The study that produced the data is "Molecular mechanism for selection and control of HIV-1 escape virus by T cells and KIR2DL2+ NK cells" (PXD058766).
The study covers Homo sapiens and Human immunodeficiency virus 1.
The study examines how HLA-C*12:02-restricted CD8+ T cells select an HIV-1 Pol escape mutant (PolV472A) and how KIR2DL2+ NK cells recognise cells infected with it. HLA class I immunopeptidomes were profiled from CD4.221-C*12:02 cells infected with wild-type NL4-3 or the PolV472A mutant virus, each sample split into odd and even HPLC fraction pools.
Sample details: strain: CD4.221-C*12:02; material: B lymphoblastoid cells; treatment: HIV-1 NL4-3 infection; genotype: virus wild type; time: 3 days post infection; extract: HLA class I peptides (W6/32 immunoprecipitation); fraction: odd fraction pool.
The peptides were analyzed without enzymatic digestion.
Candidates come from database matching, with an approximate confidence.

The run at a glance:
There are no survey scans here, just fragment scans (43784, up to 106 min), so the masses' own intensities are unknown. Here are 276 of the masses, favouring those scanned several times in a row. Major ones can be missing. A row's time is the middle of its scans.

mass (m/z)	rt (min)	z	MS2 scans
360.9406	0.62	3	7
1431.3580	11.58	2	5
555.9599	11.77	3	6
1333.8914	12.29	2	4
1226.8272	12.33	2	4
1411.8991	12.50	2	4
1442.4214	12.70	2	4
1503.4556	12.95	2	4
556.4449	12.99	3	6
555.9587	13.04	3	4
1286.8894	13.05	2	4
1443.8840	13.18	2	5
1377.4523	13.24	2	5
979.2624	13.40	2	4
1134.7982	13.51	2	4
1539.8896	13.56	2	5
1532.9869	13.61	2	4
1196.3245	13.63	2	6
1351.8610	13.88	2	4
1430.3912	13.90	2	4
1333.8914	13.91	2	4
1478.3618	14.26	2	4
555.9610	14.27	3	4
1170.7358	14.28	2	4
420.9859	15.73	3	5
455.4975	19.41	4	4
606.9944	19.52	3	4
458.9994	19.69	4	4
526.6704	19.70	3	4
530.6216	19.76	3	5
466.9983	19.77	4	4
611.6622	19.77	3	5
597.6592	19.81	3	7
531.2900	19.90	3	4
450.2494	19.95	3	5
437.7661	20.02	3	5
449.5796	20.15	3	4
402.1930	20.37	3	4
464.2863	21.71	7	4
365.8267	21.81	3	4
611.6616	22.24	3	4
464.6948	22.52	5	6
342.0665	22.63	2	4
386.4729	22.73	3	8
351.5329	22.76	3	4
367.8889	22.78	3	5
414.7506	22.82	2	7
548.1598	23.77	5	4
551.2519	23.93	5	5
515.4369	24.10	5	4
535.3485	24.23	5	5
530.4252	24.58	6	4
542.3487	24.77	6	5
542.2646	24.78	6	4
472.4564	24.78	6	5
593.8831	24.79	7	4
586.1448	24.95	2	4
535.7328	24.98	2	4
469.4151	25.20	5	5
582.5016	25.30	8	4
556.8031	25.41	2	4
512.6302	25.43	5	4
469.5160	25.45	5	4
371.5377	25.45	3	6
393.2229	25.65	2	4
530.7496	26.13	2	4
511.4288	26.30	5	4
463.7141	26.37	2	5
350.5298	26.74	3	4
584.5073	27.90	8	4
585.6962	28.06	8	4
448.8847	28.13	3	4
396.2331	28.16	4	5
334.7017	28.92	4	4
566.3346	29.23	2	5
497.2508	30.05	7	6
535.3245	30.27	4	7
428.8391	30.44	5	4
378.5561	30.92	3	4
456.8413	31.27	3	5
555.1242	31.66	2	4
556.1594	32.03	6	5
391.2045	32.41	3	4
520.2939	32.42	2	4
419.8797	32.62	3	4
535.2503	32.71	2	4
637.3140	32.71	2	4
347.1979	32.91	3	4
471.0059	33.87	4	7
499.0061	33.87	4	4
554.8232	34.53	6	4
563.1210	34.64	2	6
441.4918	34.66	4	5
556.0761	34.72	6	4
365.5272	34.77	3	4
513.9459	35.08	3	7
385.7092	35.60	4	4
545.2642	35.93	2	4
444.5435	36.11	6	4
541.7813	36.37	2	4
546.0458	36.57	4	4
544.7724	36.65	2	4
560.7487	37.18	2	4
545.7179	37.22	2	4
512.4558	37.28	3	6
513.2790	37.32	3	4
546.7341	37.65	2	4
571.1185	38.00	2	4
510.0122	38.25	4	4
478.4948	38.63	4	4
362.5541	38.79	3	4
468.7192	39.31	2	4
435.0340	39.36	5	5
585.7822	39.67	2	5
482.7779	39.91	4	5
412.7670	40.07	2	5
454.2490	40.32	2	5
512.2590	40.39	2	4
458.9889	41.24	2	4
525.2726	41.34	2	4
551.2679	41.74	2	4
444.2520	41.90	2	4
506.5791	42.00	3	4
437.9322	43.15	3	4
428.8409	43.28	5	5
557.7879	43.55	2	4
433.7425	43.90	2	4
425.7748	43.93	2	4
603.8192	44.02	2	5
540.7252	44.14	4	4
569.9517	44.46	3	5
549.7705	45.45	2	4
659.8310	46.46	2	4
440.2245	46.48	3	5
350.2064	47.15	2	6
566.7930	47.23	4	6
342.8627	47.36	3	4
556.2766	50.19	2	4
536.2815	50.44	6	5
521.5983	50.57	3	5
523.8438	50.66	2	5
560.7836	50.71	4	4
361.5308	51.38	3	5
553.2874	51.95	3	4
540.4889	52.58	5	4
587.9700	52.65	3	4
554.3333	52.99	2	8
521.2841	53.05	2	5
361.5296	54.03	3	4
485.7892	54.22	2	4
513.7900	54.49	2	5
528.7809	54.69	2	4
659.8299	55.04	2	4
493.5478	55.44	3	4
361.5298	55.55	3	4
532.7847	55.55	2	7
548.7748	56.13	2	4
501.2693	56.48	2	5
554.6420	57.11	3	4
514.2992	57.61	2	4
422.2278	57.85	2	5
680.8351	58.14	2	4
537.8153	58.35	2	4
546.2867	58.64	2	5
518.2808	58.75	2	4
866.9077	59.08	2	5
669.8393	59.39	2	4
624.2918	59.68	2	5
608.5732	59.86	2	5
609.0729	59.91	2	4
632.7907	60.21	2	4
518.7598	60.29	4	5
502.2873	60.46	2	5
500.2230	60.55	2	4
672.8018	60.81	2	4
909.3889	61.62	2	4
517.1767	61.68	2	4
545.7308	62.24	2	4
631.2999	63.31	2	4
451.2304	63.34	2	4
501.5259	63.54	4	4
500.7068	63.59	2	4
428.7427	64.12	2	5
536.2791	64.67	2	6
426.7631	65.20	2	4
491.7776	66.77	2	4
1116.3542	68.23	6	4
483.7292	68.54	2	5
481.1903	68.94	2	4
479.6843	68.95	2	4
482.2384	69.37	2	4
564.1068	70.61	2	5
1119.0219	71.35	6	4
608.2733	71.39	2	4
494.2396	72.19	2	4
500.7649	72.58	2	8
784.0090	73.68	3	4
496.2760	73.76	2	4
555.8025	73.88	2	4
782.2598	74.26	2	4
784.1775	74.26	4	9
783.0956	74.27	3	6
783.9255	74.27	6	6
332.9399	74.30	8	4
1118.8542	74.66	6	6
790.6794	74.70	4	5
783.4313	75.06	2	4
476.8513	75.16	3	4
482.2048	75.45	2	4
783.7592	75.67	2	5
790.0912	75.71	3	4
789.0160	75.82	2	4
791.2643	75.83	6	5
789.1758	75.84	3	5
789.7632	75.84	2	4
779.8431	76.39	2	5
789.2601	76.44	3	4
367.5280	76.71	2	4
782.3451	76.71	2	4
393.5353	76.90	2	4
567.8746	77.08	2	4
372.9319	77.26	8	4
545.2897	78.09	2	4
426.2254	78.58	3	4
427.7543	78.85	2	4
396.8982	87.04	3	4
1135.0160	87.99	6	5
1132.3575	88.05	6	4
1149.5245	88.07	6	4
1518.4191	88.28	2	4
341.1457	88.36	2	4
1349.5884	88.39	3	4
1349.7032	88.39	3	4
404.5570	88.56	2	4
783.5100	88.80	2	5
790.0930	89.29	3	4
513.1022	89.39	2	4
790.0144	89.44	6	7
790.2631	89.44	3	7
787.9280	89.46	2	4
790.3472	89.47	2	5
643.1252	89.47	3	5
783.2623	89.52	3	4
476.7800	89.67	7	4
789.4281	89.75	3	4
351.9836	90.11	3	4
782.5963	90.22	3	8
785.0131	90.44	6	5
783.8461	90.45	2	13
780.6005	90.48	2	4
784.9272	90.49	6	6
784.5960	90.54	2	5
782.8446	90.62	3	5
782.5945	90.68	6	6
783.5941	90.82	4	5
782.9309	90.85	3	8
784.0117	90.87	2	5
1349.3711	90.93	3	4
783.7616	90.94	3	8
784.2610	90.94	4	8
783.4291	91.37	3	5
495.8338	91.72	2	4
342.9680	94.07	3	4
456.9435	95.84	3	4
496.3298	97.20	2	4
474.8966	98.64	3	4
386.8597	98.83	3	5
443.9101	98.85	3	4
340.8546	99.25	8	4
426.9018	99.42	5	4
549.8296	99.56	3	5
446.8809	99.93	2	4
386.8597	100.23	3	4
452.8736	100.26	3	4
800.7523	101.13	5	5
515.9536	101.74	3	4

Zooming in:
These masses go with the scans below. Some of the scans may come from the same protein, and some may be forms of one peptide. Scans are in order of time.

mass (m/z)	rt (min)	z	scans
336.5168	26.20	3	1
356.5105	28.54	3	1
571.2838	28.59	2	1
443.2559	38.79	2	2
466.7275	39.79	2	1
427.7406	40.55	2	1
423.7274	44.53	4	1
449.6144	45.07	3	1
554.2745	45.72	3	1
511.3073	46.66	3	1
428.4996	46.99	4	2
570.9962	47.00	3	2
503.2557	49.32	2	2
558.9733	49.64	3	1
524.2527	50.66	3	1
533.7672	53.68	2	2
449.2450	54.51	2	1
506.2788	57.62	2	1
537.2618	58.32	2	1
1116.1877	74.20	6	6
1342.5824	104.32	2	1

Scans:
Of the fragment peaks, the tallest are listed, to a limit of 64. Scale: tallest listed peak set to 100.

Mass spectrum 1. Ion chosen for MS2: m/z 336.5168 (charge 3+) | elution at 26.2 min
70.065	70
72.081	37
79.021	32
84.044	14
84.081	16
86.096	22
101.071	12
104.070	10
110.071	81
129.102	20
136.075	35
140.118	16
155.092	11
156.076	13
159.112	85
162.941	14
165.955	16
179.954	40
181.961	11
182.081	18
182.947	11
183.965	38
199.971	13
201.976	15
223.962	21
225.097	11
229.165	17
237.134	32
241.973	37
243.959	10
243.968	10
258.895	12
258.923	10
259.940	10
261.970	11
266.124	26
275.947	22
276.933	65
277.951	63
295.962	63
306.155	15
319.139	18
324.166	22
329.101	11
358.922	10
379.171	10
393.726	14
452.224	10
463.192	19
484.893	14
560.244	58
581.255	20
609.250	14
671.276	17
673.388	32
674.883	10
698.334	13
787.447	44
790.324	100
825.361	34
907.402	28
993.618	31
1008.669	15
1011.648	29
Peak assignments: none
Top hit: no confident match

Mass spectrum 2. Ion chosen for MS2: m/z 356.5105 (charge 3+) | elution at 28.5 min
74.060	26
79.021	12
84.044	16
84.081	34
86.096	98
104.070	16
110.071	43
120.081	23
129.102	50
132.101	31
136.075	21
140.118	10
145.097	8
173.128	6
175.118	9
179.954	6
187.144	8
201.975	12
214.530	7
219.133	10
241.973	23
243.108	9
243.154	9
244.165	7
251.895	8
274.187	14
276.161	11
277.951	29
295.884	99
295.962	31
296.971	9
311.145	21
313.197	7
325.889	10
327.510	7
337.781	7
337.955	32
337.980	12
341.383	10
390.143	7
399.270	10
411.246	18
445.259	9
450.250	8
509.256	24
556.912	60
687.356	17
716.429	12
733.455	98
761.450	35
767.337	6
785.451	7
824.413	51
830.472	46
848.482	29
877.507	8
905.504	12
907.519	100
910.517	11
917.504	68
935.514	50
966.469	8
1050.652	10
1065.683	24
Peak assignments: {"y2 +SH": 243.108, "y3 +M(ox)": 390.143, "y6 +TLY": 767.337, "y8 +AK": 966.469, "a1": 74.060, "a2": 145.097, "imm(K-NH3)": 84.081, "imm(L/I)": 86.096, "imm(H)": 110.071, "imm(Y)": 136.075}
Top hit: TAKTLYM(ox)SH (highly likely, 90%)

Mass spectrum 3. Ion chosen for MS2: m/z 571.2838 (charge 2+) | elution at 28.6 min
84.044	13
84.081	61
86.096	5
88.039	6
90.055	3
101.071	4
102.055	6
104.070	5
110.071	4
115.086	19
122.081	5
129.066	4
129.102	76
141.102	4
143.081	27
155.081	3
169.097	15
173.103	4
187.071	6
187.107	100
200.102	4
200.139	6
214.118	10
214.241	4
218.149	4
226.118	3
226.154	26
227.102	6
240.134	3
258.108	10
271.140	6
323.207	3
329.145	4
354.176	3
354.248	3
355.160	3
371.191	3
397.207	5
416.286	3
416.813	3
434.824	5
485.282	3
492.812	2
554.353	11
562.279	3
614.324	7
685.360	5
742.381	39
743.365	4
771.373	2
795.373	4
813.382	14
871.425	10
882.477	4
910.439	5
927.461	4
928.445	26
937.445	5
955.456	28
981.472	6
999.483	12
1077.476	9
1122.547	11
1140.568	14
Peak assignments: {"y1 +A": 90.055, "y2 +P": 187.107, "y4 +PS": 371.191, "y6 +RS": 614.324, "y7 +A": 685.360, "y8 +G": 742.381, "y9 +E": 871.425, "y10 +G": 928.445, "y11 +A": 999.483, "b2 +AA": 143.081, "b3 +A": 214.118, "b4 +G": 271.140, "b9": 771.373, "b11 +PS": 955.456, "y2-H2O": 169.097, "y10-H2O": 910.439, "y11-H2O": 981.472, "b11-H2O": 937.445, "a2": 115.086, "a11": 927.461, "precursor-H2O^2": 562.279, "AG-CO internal": 101.071, "AG internal": 129.066, "GE internal": 187.071, "AAG internal": 200.102, "AGE internal": 258.108, "AAGE internal": 329.145, "imm(E-H2O)": 84.044, "imm(E)": 102.055}
Top hit: AAAGEGARSPSPA (almost certain, 99%)

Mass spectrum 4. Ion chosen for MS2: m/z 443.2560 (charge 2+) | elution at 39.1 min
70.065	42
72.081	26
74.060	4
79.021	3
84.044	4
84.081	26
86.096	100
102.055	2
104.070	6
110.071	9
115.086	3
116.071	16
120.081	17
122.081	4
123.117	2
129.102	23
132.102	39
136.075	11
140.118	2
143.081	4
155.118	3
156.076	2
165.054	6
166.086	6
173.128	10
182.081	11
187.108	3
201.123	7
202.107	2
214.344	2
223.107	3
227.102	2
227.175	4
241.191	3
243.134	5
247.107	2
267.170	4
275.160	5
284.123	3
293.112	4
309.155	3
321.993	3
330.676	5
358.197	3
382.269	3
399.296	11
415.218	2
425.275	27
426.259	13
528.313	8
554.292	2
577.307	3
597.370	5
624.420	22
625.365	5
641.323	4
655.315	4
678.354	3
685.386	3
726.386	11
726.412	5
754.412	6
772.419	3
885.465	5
Peak assignments: {"y1 +L": 132.102, "y3 +PE": 358.197, "y4 +G": 415.218, "y7 +KAA": 685.386, "y8 +S": 772.419, "b2 +LS": 201.123, "b6": 528.313, "b7 +P": 625.365, "b8 +E": 754.412, "y2-H2O": 243.134, "a2": 173.128, "a7": 597.370, "a8": 726.412, "GPE internal": 284.123, "imm(P)": 70.065, "imm(E-H2O)": 84.044, "imm(K-NH3)": 84.081, "imm(L/I)": 86.096, "imm(E)": 102.055}
Top hit: LSKAAGPEL (almost certain, 99%)

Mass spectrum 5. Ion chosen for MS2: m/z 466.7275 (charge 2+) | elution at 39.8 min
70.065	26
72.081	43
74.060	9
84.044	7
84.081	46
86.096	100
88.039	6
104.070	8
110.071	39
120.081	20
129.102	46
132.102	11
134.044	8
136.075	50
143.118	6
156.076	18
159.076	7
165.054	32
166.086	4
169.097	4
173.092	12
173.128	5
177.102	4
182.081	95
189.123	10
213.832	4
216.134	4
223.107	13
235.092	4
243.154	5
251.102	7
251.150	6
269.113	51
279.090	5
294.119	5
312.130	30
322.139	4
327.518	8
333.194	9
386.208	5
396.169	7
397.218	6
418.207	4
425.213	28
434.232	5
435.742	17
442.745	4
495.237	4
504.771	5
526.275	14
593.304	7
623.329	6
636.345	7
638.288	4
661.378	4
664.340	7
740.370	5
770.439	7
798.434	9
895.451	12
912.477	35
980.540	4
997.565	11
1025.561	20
Peak assignments: {"y1 +Y": 182.081, "y2 +S": 269.113, "b3 +SSH": 312.130, "b4 +L": 425.213, "b6 +PA": 593.304, "b7 +A": 664.340, "y2-H2O": 251.102, "y3-H2O": 322.139, "y7-H2O": 740.370, "b3-H2O": 294.119, "a4": 397.218, "a7": 636.345, "AS internal": 159.076, "PA internal": 169.097, "HL internal": 251.150, "imm(P)": 70.065, "imm(L/I)": 86.096, "imm(H)": 110.071, "imm(Y)": 136.075}
Top hit: SSHLPAASY (almost certain, 99%)

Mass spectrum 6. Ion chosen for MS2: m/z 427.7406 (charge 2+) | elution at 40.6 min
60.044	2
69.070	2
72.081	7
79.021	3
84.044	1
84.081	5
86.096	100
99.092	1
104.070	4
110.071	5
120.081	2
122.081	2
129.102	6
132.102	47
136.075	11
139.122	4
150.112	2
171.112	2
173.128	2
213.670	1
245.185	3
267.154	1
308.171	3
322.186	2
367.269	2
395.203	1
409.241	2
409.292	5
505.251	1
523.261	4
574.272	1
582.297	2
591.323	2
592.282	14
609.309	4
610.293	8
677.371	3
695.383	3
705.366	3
Peak assignments: {"y1 +L": 132.102, "y2 +I": 245.185, "b2 +VA": 171.112, "b3 +H": 308.171, "b4 +S": 395.203, "b6 +GA": 523.261, "b7 +S": 610.293, "b6-H2O": 505.251, "b7-H2O": 592.282, "b8-H2O": 705.366, "a7": 582.297, "imm(S)": 60.044, "imm(V)": 72.081, "imm(L/I)": 86.096, "imm(H)": 110.071}
Top hit: VAHSGASIL (highly likely, 95%)

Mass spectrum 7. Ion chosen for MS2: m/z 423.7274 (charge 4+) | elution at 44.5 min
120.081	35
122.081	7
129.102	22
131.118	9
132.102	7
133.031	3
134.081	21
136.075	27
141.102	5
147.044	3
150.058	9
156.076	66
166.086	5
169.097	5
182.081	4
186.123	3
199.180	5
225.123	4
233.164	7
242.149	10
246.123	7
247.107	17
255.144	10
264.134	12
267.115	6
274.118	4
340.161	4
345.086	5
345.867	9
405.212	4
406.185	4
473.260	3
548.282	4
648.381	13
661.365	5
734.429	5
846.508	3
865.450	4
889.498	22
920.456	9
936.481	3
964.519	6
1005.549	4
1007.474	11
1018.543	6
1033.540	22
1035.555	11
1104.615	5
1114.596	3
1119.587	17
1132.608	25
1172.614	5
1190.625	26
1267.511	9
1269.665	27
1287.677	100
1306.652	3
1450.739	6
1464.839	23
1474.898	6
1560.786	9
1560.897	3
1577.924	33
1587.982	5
Peak assignments: {"y1 +H": 156.076, "y2 +V": 255.144, "y7": 889.498, "y8 +E": 1018.543, "y9 +T": 1119.587, "y10 +A": 1190.625, "y11 +P": 1287.677, "y12 +Y": 1450.739, "b2 +IQ": 242.149, "b3 +Y": 405.212, "y6-H2O": 734.429, "y10-H2O": 1172.614, "y11-H2O": 1269.665, "y13-H2O": 1560.786, "b2-NH3": 225.123, "b11-H2O": 1306.652, "PA-CO internal": 141.102, "PA internal": 169.097, "imm(Y)": 136.075}
Top hit: IQYPATEHRDLLVH (almost certain, 99%)

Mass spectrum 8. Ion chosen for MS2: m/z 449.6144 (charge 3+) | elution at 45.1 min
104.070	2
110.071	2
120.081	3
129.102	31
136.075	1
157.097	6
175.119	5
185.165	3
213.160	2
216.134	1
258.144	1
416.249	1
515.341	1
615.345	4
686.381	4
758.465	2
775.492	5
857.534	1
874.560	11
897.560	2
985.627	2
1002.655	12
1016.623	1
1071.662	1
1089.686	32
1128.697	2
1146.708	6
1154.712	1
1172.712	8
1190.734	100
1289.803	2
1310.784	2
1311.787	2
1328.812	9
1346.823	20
Peak assignments: {"y1 +R": 175.119, "y4 +AIR": 515.341, "y6 +FL": 775.492, "y7 +V": 874.560, "y8 +K": 1002.655, "y9 +S": 1089.686, "y10 +T": 1190.734, "y11 +V": 1289.803, "b2 +GV": 157.097, "b3 +T": 258.144, "b11": 1172.712, "y6-NH3": 758.465, "y7-NH3": 857.534, "y8-NH3": 985.627, "b11-H2O": 1154.712, "a2": 129.102, "precursor": 1346.823, "SK internal": 216.134, "VTSK internal": 416.249, "imm(F)": 120.081}
Top hit: GVTSKVFLAIRR (almost certain, 99%)

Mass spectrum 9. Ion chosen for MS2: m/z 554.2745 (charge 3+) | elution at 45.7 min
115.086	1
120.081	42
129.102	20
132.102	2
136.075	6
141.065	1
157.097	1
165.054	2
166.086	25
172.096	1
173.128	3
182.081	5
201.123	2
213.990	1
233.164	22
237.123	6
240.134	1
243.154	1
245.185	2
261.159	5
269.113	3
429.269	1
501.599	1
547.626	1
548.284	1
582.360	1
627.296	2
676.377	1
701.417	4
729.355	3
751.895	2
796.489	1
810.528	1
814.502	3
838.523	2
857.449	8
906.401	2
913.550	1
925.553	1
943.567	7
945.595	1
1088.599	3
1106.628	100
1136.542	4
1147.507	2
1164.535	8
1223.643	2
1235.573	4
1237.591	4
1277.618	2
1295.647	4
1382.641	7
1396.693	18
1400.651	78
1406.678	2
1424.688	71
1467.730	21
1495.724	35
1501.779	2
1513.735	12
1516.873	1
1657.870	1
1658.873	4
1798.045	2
Peak assignments: {"y1 +F": 166.086, "y2 +A": 237.123, "y10": 1136.542, "y11 +T": 1237.591, "y12 +Y": 1400.651, "y13 +I": 1513.735, "b2 +FI": 261.159, "b11": 1295.647, "b12 +E": 1424.688, "b13 +A": 1495.724, "y12-H2O": 1382.641, "b12-H2O": 1406.678, "a2": 233.164, "a12": 1396.693, "a13": 1467.730, "imm(F)": 120.081, "imm(Y)": 136.075}
Top hit: FIYTREGRQSGEAF (almost certain, 99%)

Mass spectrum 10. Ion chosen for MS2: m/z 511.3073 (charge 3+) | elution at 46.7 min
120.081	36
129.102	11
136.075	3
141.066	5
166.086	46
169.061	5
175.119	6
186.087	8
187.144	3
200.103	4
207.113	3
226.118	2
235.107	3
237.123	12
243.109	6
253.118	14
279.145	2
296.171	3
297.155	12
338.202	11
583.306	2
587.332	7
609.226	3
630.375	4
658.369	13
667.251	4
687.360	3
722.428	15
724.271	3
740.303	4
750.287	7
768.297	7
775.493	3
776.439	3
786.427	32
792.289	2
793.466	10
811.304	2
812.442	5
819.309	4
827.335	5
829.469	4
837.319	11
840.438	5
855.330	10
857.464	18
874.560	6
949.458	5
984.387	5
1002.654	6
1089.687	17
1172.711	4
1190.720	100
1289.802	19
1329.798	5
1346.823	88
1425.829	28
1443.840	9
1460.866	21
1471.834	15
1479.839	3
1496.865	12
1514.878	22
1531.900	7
Relative to scan 8, this peptide measures about 185.08 Da heavier. Shared peaks include that scan's y1, y6, y7, y8, y9 and y11.
Peak assignments: {"y1 +R": 175.119, "y6": 775.493, "y7 +V": 874.560, "y8 +K": 1002.654, "y9 +S": 1089.687, "y11 +VT": 1289.802, "y12 +G": 1346.823, "y13 +N": 1460.866, "b2 +AN": 186.087, "b3 +G": 243.109, "y12-NH3": 1329.798, "y13-NH3": 1443.840, "y13-NH3^2": 722.428, "b2-NH3": 169.061, "precursor": 1531.900, "imm(F)": 120.081}
Top hit: ANGVTSKVFLAIRR (almost certain, 99%)

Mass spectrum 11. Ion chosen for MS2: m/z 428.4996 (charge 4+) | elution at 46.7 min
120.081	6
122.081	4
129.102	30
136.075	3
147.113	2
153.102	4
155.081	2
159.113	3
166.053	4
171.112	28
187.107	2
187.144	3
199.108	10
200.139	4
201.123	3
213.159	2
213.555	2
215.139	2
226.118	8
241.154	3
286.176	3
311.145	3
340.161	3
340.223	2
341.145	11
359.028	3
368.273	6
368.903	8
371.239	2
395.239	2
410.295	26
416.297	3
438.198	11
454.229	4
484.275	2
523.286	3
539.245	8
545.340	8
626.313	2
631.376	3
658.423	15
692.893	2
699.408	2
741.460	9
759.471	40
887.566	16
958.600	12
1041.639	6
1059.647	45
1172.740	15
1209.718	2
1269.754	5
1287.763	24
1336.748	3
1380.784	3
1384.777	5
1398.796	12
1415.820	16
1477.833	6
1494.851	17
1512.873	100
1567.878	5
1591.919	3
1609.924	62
Peak assignments: {"y1 +K": 147.113, "y3 +RI": 416.297, "y4 +E": 545.340, "y5 +L": 658.423, "y6 +T": 759.471, "y7 +K": 887.566, "y8 +A": 958.600, "y9 +T": 1059.647, "y10 +I": 1172.740, "y11 +D": 1287.763, "y12 +Q": 1415.820, "y13 +P": 1512.873, "y14 +P": 1609.924, "b2 +TP": 199.108, "b5 +PQD": 539.245, "y1-H2O": 129.102, "y3-NH3^2": 200.139, "y6-H2O": 741.460, "y9-H2O": 1041.639, "y11-H2O": 1269.754, "y12-NH3": 1398.796, "y12-H2O^2": 699.408, "y13-H2O": 1494.851, "y14-H2O": 1591.919, "a2": 171.112, "IT-CO internal": 187.144, "IT internal": 215.139, "PQ internal": 226.118, "ITA internal": 286.176, "PQD internal": 341.145, "PPQD internal": 438.198, "PQDI internal": 454.229, "PQDITA internal": 626.313}
Top hit: TPPQDITAKTLERIK (almost certain, 99%)

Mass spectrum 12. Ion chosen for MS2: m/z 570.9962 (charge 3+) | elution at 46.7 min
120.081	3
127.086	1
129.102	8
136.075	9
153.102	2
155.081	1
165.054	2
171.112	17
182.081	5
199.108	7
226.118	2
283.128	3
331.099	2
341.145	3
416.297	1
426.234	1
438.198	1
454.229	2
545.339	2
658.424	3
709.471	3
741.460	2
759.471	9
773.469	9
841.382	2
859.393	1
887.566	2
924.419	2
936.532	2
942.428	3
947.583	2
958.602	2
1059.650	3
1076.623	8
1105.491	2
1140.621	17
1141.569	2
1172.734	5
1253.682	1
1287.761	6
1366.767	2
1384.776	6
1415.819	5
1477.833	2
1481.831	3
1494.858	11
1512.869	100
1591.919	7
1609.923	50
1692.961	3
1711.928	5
Same neutral mass as scan 11, in a different charge state and at about the same time. Shared peaks include scan 11's y7, y8, y9, y10, y11, y12, y13 and y14.
Peak assignments: {"y3 +RIK": 416.297, "y4 +E": 545.339, "y5 +L": 658.424, "y6 +T": 759.471, "y7 +K": 887.566, "y8 +A": 958.602, "y9 +T": 1059.650, "y10 +I": 1172.734, "y11 +D": 1287.761, "y12 +Q": 1415.819, "y13 +P": 1512.869, "y14 +P": 1609.923, "b2 +TP": 199.108, "y1-H2O": 129.102, "y6-H2O": 741.460, "y13-H2O": 1494.858, "y14-H2O": 1591.919, "a2": 171.112, "PQ internal": 226.118, "PQD internal": 341.145, "PPQD internal": 438.198, "PQDI internal": 454.229}
Top hit: TPPQDITAKTLERIK (almost certain, 99%)

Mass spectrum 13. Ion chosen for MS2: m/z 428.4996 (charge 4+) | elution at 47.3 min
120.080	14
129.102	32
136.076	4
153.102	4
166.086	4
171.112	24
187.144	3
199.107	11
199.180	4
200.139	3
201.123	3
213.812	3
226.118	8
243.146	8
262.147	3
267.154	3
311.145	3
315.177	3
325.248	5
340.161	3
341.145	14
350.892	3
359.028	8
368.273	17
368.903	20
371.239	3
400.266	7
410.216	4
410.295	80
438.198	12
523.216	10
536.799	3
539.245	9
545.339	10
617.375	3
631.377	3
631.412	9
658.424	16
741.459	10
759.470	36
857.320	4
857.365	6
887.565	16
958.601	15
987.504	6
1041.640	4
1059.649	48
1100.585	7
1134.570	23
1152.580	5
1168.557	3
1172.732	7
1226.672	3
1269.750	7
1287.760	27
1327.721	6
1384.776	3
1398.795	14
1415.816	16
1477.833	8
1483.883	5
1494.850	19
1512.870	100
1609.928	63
The same precursor as scan 11. Shared peaks include scan 11's y7, y8, y9, y10, y11, y12, y13 and y14.
Peak assignments: {"y4": 545.339, "y5 +L": 658.424, "y6 +T": 759.470, "y7 +K": 887.565, "y8 +A": 958.601, "y9 +T": 1059.649, "y10 +I": 1172.732, "y11 +D": 1287.760, "y12 +Q": 1415.816, "y13 +P": 1512.870, "y14 +P": 1609.928, "b2 +TP": 199.107, "b5 +PQD": 539.245, "y1-H2O": 129.102, "y3-NH3^2": 200.139, "y6-H2O": 741.459, "y9-H2O": 1041.640, "y11-H2O": 1269.750, "y12-NH3": 1398.795, "y13-H2O": 1494.850, "a2": 171.112, "PQ internal": 226.118, "PQD internal": 341.145, "PPQD internal": 438.198}
Top hit: TPPQDITAKTLERIK (almost certain, 99%)

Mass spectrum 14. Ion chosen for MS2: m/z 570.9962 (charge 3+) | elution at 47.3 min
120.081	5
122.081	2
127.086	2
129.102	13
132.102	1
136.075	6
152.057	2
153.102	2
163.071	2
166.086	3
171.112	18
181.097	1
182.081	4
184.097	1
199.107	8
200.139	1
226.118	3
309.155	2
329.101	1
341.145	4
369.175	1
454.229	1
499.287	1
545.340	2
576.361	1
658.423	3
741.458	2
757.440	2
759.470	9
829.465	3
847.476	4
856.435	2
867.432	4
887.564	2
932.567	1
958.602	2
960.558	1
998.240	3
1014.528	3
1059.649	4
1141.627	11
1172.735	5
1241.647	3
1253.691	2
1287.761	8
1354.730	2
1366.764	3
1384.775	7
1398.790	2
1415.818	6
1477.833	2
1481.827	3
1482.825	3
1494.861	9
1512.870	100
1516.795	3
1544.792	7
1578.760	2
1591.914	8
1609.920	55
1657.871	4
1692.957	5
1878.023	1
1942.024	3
Same precursor as scan 12. The peaks in common include that scan's y7, y8, y9, y10, y11, y12, y13 and y14.
Peak assignments: {"y4": 545.340, "y5 +L": 658.423, "y6 +T": 759.470, "y7 +K": 887.564, "y8 +A": 958.602, "y9 +T": 1059.649, "y10 +I": 1172.735, "y11 +D": 1287.761, "y12 +Q": 1415.818, "y13 +P": 1512.870, "y14 +P": 1609.920, "b2 +TP": 199.107, "y1-H2O": 129.102, "y3-NH3^2": 200.139, "y6-H2O": 741.458, "y12-NH3": 1398.790, "y13-H2O": 1494.861, "y14-H2O": 1591.914, "b2-H2O": 181.097, "a2": 171.112, "PQ internal": 226.118, "PQD internal": 341.145, "PQDI internal": 454.229}
Top hit: TPPQDITAKTLERIK (almost certain, 99%)

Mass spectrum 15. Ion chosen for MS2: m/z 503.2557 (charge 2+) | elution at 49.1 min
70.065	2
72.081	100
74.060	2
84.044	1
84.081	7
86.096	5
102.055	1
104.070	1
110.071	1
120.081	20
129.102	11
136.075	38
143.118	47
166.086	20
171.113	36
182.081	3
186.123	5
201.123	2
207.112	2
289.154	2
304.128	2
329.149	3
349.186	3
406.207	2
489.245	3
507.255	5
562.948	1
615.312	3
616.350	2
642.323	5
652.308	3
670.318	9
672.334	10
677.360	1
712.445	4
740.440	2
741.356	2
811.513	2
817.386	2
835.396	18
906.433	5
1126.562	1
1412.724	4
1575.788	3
Peak assignments: {"y1 +F": 166.086, "y2 +Y": 329.149, "y5 +KGT": 615.312, "y6 +G": 672.334, "y7 +Y": 835.396, "y8 +A": 906.433, "b2 +VA": 171.113, "b7": 677.360, "y7-H2O": 817.386, "a2": 143.118, "GK internal": 186.123, "YGK internal": 349.186, "YGKG internal": 406.207, "imm(V)": 72.081, "imm(T)": 74.060, "imm(K-NH3)": 84.081, "imm(F)": 120.081, "imm(Y)": 136.075}
Top hit: VAYGKGTYF (almost certain, 99%)

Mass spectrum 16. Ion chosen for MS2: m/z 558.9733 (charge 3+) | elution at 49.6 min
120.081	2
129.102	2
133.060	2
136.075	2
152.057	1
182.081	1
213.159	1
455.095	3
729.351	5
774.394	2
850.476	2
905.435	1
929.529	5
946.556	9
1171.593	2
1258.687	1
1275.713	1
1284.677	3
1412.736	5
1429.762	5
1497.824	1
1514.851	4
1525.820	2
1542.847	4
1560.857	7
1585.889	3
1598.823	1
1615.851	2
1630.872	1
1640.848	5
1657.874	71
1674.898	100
Peak assignments: {"y1 +N": 133.060, "y7": 946.556, "y10 +LTD": 1275.713, "b6": 729.351, "b11": 1429.762, "b12 +L": 1542.847, "y7-NH3": 929.529, "y10-NH3": 1258.687, "b9-NH3": 1171.593, "b10-NH3": 1284.677, "b11-NH3": 1412.736, "b12-NH3": 1525.820, "a12": 1514.851, "precursor": 1674.898, "imm(F)": 120.081}
Top hit: RNELTDRRFLQLN (highly likely, 90%)

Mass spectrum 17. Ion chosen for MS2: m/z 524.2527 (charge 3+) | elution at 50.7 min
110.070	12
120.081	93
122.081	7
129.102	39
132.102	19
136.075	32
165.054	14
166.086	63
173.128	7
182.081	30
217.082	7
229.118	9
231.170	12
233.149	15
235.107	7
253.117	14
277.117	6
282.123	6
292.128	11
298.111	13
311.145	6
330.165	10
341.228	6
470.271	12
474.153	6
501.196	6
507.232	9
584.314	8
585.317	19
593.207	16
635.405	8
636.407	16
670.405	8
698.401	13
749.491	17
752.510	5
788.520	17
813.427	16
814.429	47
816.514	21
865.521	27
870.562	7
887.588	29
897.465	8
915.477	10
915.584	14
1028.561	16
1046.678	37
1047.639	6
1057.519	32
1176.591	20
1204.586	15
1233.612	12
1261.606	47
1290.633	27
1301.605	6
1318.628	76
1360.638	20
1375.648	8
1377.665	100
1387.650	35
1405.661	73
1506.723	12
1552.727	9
Peak assignments: {"y1 +F": 166.086, "y2 +S": 253.117, "b3 +RAI": 341.228, "b4 +E": 470.271, "b9": 1057.519, "b10 +F": 1204.586, "b11 +G": 1261.606, "b12 +G": 1318.628, "b13 +S": 1405.661, "y2-H2O": 235.107, "y3-H2O": 292.128, "b12-NH3": 1301.605, "b13-H2O": 1387.650, "a10": 1176.591, "a11": 1233.612, "a12": 1290.633, "a13": 1377.665, "imm(F)": 120.081}
Top hit: RAIEMERGNFGGSF (almost certain, 99%)

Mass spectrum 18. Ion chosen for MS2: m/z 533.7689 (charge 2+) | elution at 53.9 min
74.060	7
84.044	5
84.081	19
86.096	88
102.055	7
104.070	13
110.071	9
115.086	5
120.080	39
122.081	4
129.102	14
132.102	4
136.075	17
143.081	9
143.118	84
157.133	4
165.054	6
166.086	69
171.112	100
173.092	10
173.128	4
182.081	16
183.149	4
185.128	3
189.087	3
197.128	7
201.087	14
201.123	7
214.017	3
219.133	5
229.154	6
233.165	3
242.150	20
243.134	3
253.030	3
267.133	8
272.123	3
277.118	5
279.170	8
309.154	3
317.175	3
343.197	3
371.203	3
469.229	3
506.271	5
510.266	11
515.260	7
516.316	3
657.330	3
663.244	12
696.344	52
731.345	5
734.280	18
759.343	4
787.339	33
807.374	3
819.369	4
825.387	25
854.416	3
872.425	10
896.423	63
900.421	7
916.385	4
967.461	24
Peak assignments: {"y1 +F": 166.086, "y2 +T": 267.133, "y4 +RS": 510.266, "y5 +W": 696.344, "y6 +E": 825.387, "y7 +A": 896.423, "y8 +A": 967.461, "b2 +VA": 171.112, "b3 +A": 242.150, "y6-H2O": 807.374, "a2": 143.118, "AA-CO internal": 115.086, "AA internal": 143.081, "AE-CO internal": 173.092, "ST internal": 189.087, "AE internal": 201.087, "AAE internal": 272.123, "imm(T)": 74.060, "imm(E-H2O)": 84.044, "imm(E)": 102.055, "imm(F)": 120.080}
Top hit: VAAEWRSTF (almost certain, 99%)

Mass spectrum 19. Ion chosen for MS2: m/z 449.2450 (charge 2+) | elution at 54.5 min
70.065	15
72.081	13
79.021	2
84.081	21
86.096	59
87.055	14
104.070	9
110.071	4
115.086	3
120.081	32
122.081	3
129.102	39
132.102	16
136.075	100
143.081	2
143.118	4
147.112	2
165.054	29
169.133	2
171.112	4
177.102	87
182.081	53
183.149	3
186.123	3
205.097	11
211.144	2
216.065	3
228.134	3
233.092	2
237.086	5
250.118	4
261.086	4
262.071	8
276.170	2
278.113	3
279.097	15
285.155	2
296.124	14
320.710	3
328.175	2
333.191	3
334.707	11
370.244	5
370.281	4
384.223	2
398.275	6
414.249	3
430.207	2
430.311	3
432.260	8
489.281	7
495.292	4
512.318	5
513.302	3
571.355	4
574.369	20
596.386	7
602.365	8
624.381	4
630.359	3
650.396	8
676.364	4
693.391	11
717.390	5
Peak assignments: {"y1 +Y": 182.081, "y2 +N": 296.124, "y6": 693.391, "b2 +GF": 205.097, "b3 +K": 333.191, "b4 +V": 432.260, "b5 +G": 489.281, "b6 +I": 602.365, "y2-H2O": 278.113, "y2-NH3": 279.097, "y6-NH3": 676.364, "b4-H2O": 414.249, "a2": 177.102, "a6": 574.369, "GI-CO internal": 143.118, "GI internal": 171.112, "IN internal": 228.134, "FK internal": 276.170, "GIN internal": 285.155, "VGIN internal": 384.223, "KVGI internal": 398.275, "imm(V)": 72.081, "imm(K-NH3)": 84.081, "imm(L/I)": 86.096, "imm(N)": 87.055, "imm(F)": 120.081, "imm(Y)": 136.075}
Top hit: GFKVGINY (highly likely, 95%)

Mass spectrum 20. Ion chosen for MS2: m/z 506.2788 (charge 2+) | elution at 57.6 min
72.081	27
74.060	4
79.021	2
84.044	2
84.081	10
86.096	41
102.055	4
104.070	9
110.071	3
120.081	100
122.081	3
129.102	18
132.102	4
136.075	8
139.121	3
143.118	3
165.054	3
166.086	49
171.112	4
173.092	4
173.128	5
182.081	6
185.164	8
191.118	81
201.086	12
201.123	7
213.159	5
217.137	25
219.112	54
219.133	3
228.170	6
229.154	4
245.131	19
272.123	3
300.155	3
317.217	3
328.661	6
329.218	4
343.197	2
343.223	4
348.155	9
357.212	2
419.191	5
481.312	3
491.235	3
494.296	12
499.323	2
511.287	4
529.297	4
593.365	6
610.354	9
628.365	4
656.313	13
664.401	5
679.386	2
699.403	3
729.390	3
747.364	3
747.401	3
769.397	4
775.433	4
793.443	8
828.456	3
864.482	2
Peak assignments: {"y1 +F": 166.086, "y4 +KTV": 494.296, "y5 +V": 593.365, "y6 +A": 664.401, "y7 +E": 793.443, "y8 +A": 864.482, "b2 +FA": 219.112, "b3 +E": 348.155, "b4 +A": 419.191, "b7 +VKT": 747.401, "y7-H2O": 775.433, "b7-H2O": 729.390, "b8-H2O": 828.456, "a2": 191.118, "AV-CO internal": 143.118, "AV internal": 171.112, "AE-CO internal": 173.092, "TV-CO internal": 173.128, "AE internal": 201.086, "TV internal": 201.123, "VK internal": 228.170, "AEA internal": 272.123, "EAV internal": 300.155, "VKT internal": 329.218, "imm(V)": 72.081, "imm(T)": 74.060, "imm(E-H2O)": 84.044, "imm(K-NH3)": 84.081, "imm(E)": 102.055, "imm(F)": 120.081}
Top hit: FAEAVKTVF (almost certain, 99%)

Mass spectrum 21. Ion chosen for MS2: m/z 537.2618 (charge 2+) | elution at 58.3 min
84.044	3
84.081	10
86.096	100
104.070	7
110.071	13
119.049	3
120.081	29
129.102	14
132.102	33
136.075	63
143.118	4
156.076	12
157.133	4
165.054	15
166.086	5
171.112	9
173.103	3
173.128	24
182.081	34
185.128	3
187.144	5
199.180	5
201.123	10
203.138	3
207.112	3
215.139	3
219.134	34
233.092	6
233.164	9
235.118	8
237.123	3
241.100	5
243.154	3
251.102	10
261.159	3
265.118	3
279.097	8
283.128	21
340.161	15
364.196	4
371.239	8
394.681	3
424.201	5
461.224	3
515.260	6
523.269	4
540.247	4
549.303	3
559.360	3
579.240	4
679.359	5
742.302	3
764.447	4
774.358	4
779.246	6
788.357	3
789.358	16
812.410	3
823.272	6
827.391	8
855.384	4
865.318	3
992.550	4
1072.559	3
Peak assignments: {"y1 +L": 132.102, "y2 +S": 219.134, "b2 +YD": 279.097, "b5 +GKD": 579.240, "b6 +Y": 742.302, "b7 +I": 855.384, "y2-H2O": 201.123, "a2": 251.102, "a7": 827.391, "imm(K-NH3)": 84.081, "imm(L/I)": 86.096, "imm(Y)": 136.075}
Top hit: YDGKDYISL (almost certain, 99%)

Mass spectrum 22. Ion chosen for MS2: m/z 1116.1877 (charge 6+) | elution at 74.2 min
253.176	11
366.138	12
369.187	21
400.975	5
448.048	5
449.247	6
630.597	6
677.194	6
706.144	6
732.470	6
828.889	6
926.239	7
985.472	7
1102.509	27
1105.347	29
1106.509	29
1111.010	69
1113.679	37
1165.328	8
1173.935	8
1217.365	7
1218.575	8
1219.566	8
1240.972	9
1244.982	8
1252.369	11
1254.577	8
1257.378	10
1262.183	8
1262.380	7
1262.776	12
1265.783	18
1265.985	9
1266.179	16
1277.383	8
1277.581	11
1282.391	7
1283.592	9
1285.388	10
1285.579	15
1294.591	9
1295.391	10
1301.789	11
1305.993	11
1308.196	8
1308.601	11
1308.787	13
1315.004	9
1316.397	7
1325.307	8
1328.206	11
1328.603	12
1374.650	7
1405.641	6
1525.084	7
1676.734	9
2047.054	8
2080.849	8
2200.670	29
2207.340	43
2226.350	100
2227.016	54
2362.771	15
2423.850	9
Peak assignments: none
Top hit: unassigned

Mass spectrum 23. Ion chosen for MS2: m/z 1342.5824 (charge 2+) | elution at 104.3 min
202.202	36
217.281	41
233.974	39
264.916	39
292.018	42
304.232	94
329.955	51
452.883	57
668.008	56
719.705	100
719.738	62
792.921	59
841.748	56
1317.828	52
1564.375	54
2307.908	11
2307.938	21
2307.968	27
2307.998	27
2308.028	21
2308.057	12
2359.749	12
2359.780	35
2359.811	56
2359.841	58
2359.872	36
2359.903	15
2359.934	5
Peak assignments: none
Top hit: no peptide assigned

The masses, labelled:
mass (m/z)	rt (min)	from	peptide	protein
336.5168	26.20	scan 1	unknown	-
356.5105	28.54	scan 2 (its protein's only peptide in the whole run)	TAKTLYM(ox)SH	ESYT1 (rests on one peptide)
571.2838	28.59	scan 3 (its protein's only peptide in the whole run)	AAAGEGARSPSPA	NIPA1 (rests on one peptide)
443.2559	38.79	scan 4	LSKAAGPEL	PARP14
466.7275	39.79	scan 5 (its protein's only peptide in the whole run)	SSHLPAASY	F8 (rests on one peptide)
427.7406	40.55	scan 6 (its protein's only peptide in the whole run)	VAHSGASIL	FPGS (rests on one peptide)
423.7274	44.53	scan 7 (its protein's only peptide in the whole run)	IQYPATEHRDLLVH	CEP55 (rests on one peptide)
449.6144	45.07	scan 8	GVTSKVFLAIRR	STC1
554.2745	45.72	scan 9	FIYTREGRQSGEAF	HNRNPF
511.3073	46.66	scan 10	ANGVTSKVFLAIRR	STC1
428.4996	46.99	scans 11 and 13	TPPQDITAKTLERIK	CAD
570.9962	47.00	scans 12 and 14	TPPQDITAKTLERIK	CAD
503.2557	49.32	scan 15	VAYGKGTYF	PARP14
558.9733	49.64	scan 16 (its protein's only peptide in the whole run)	RNELTDRRFLQLN	DIPK2A (rests on one peptide)
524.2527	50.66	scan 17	RAIEMERGNFGGSF	HNRNPM
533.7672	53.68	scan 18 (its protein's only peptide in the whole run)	VAAEWRSTF	OGDH (rests on one peptide)
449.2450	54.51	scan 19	GFKVGINY	TUBA1A (or a close relative)
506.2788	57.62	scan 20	FAEAVKTVF	PARP14
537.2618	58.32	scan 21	YDGKDYISL	HLA-F
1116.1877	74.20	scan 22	unknown	-
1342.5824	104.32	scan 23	unknown	-

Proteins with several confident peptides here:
- Scans 4, 15 and 20: 3 peptides of Protein mono-ADP-ribosyltransferase PARP14 (PARP14, Q460N5). These scans cover residues 837-845, 970-978 and 1707-1715 of its 1801 residues.
- Scans 8 and 10: 2 peptides of Stanniocalcin-1 (STC1, P52823). These scans cover residues 100-113 of its 247 residues.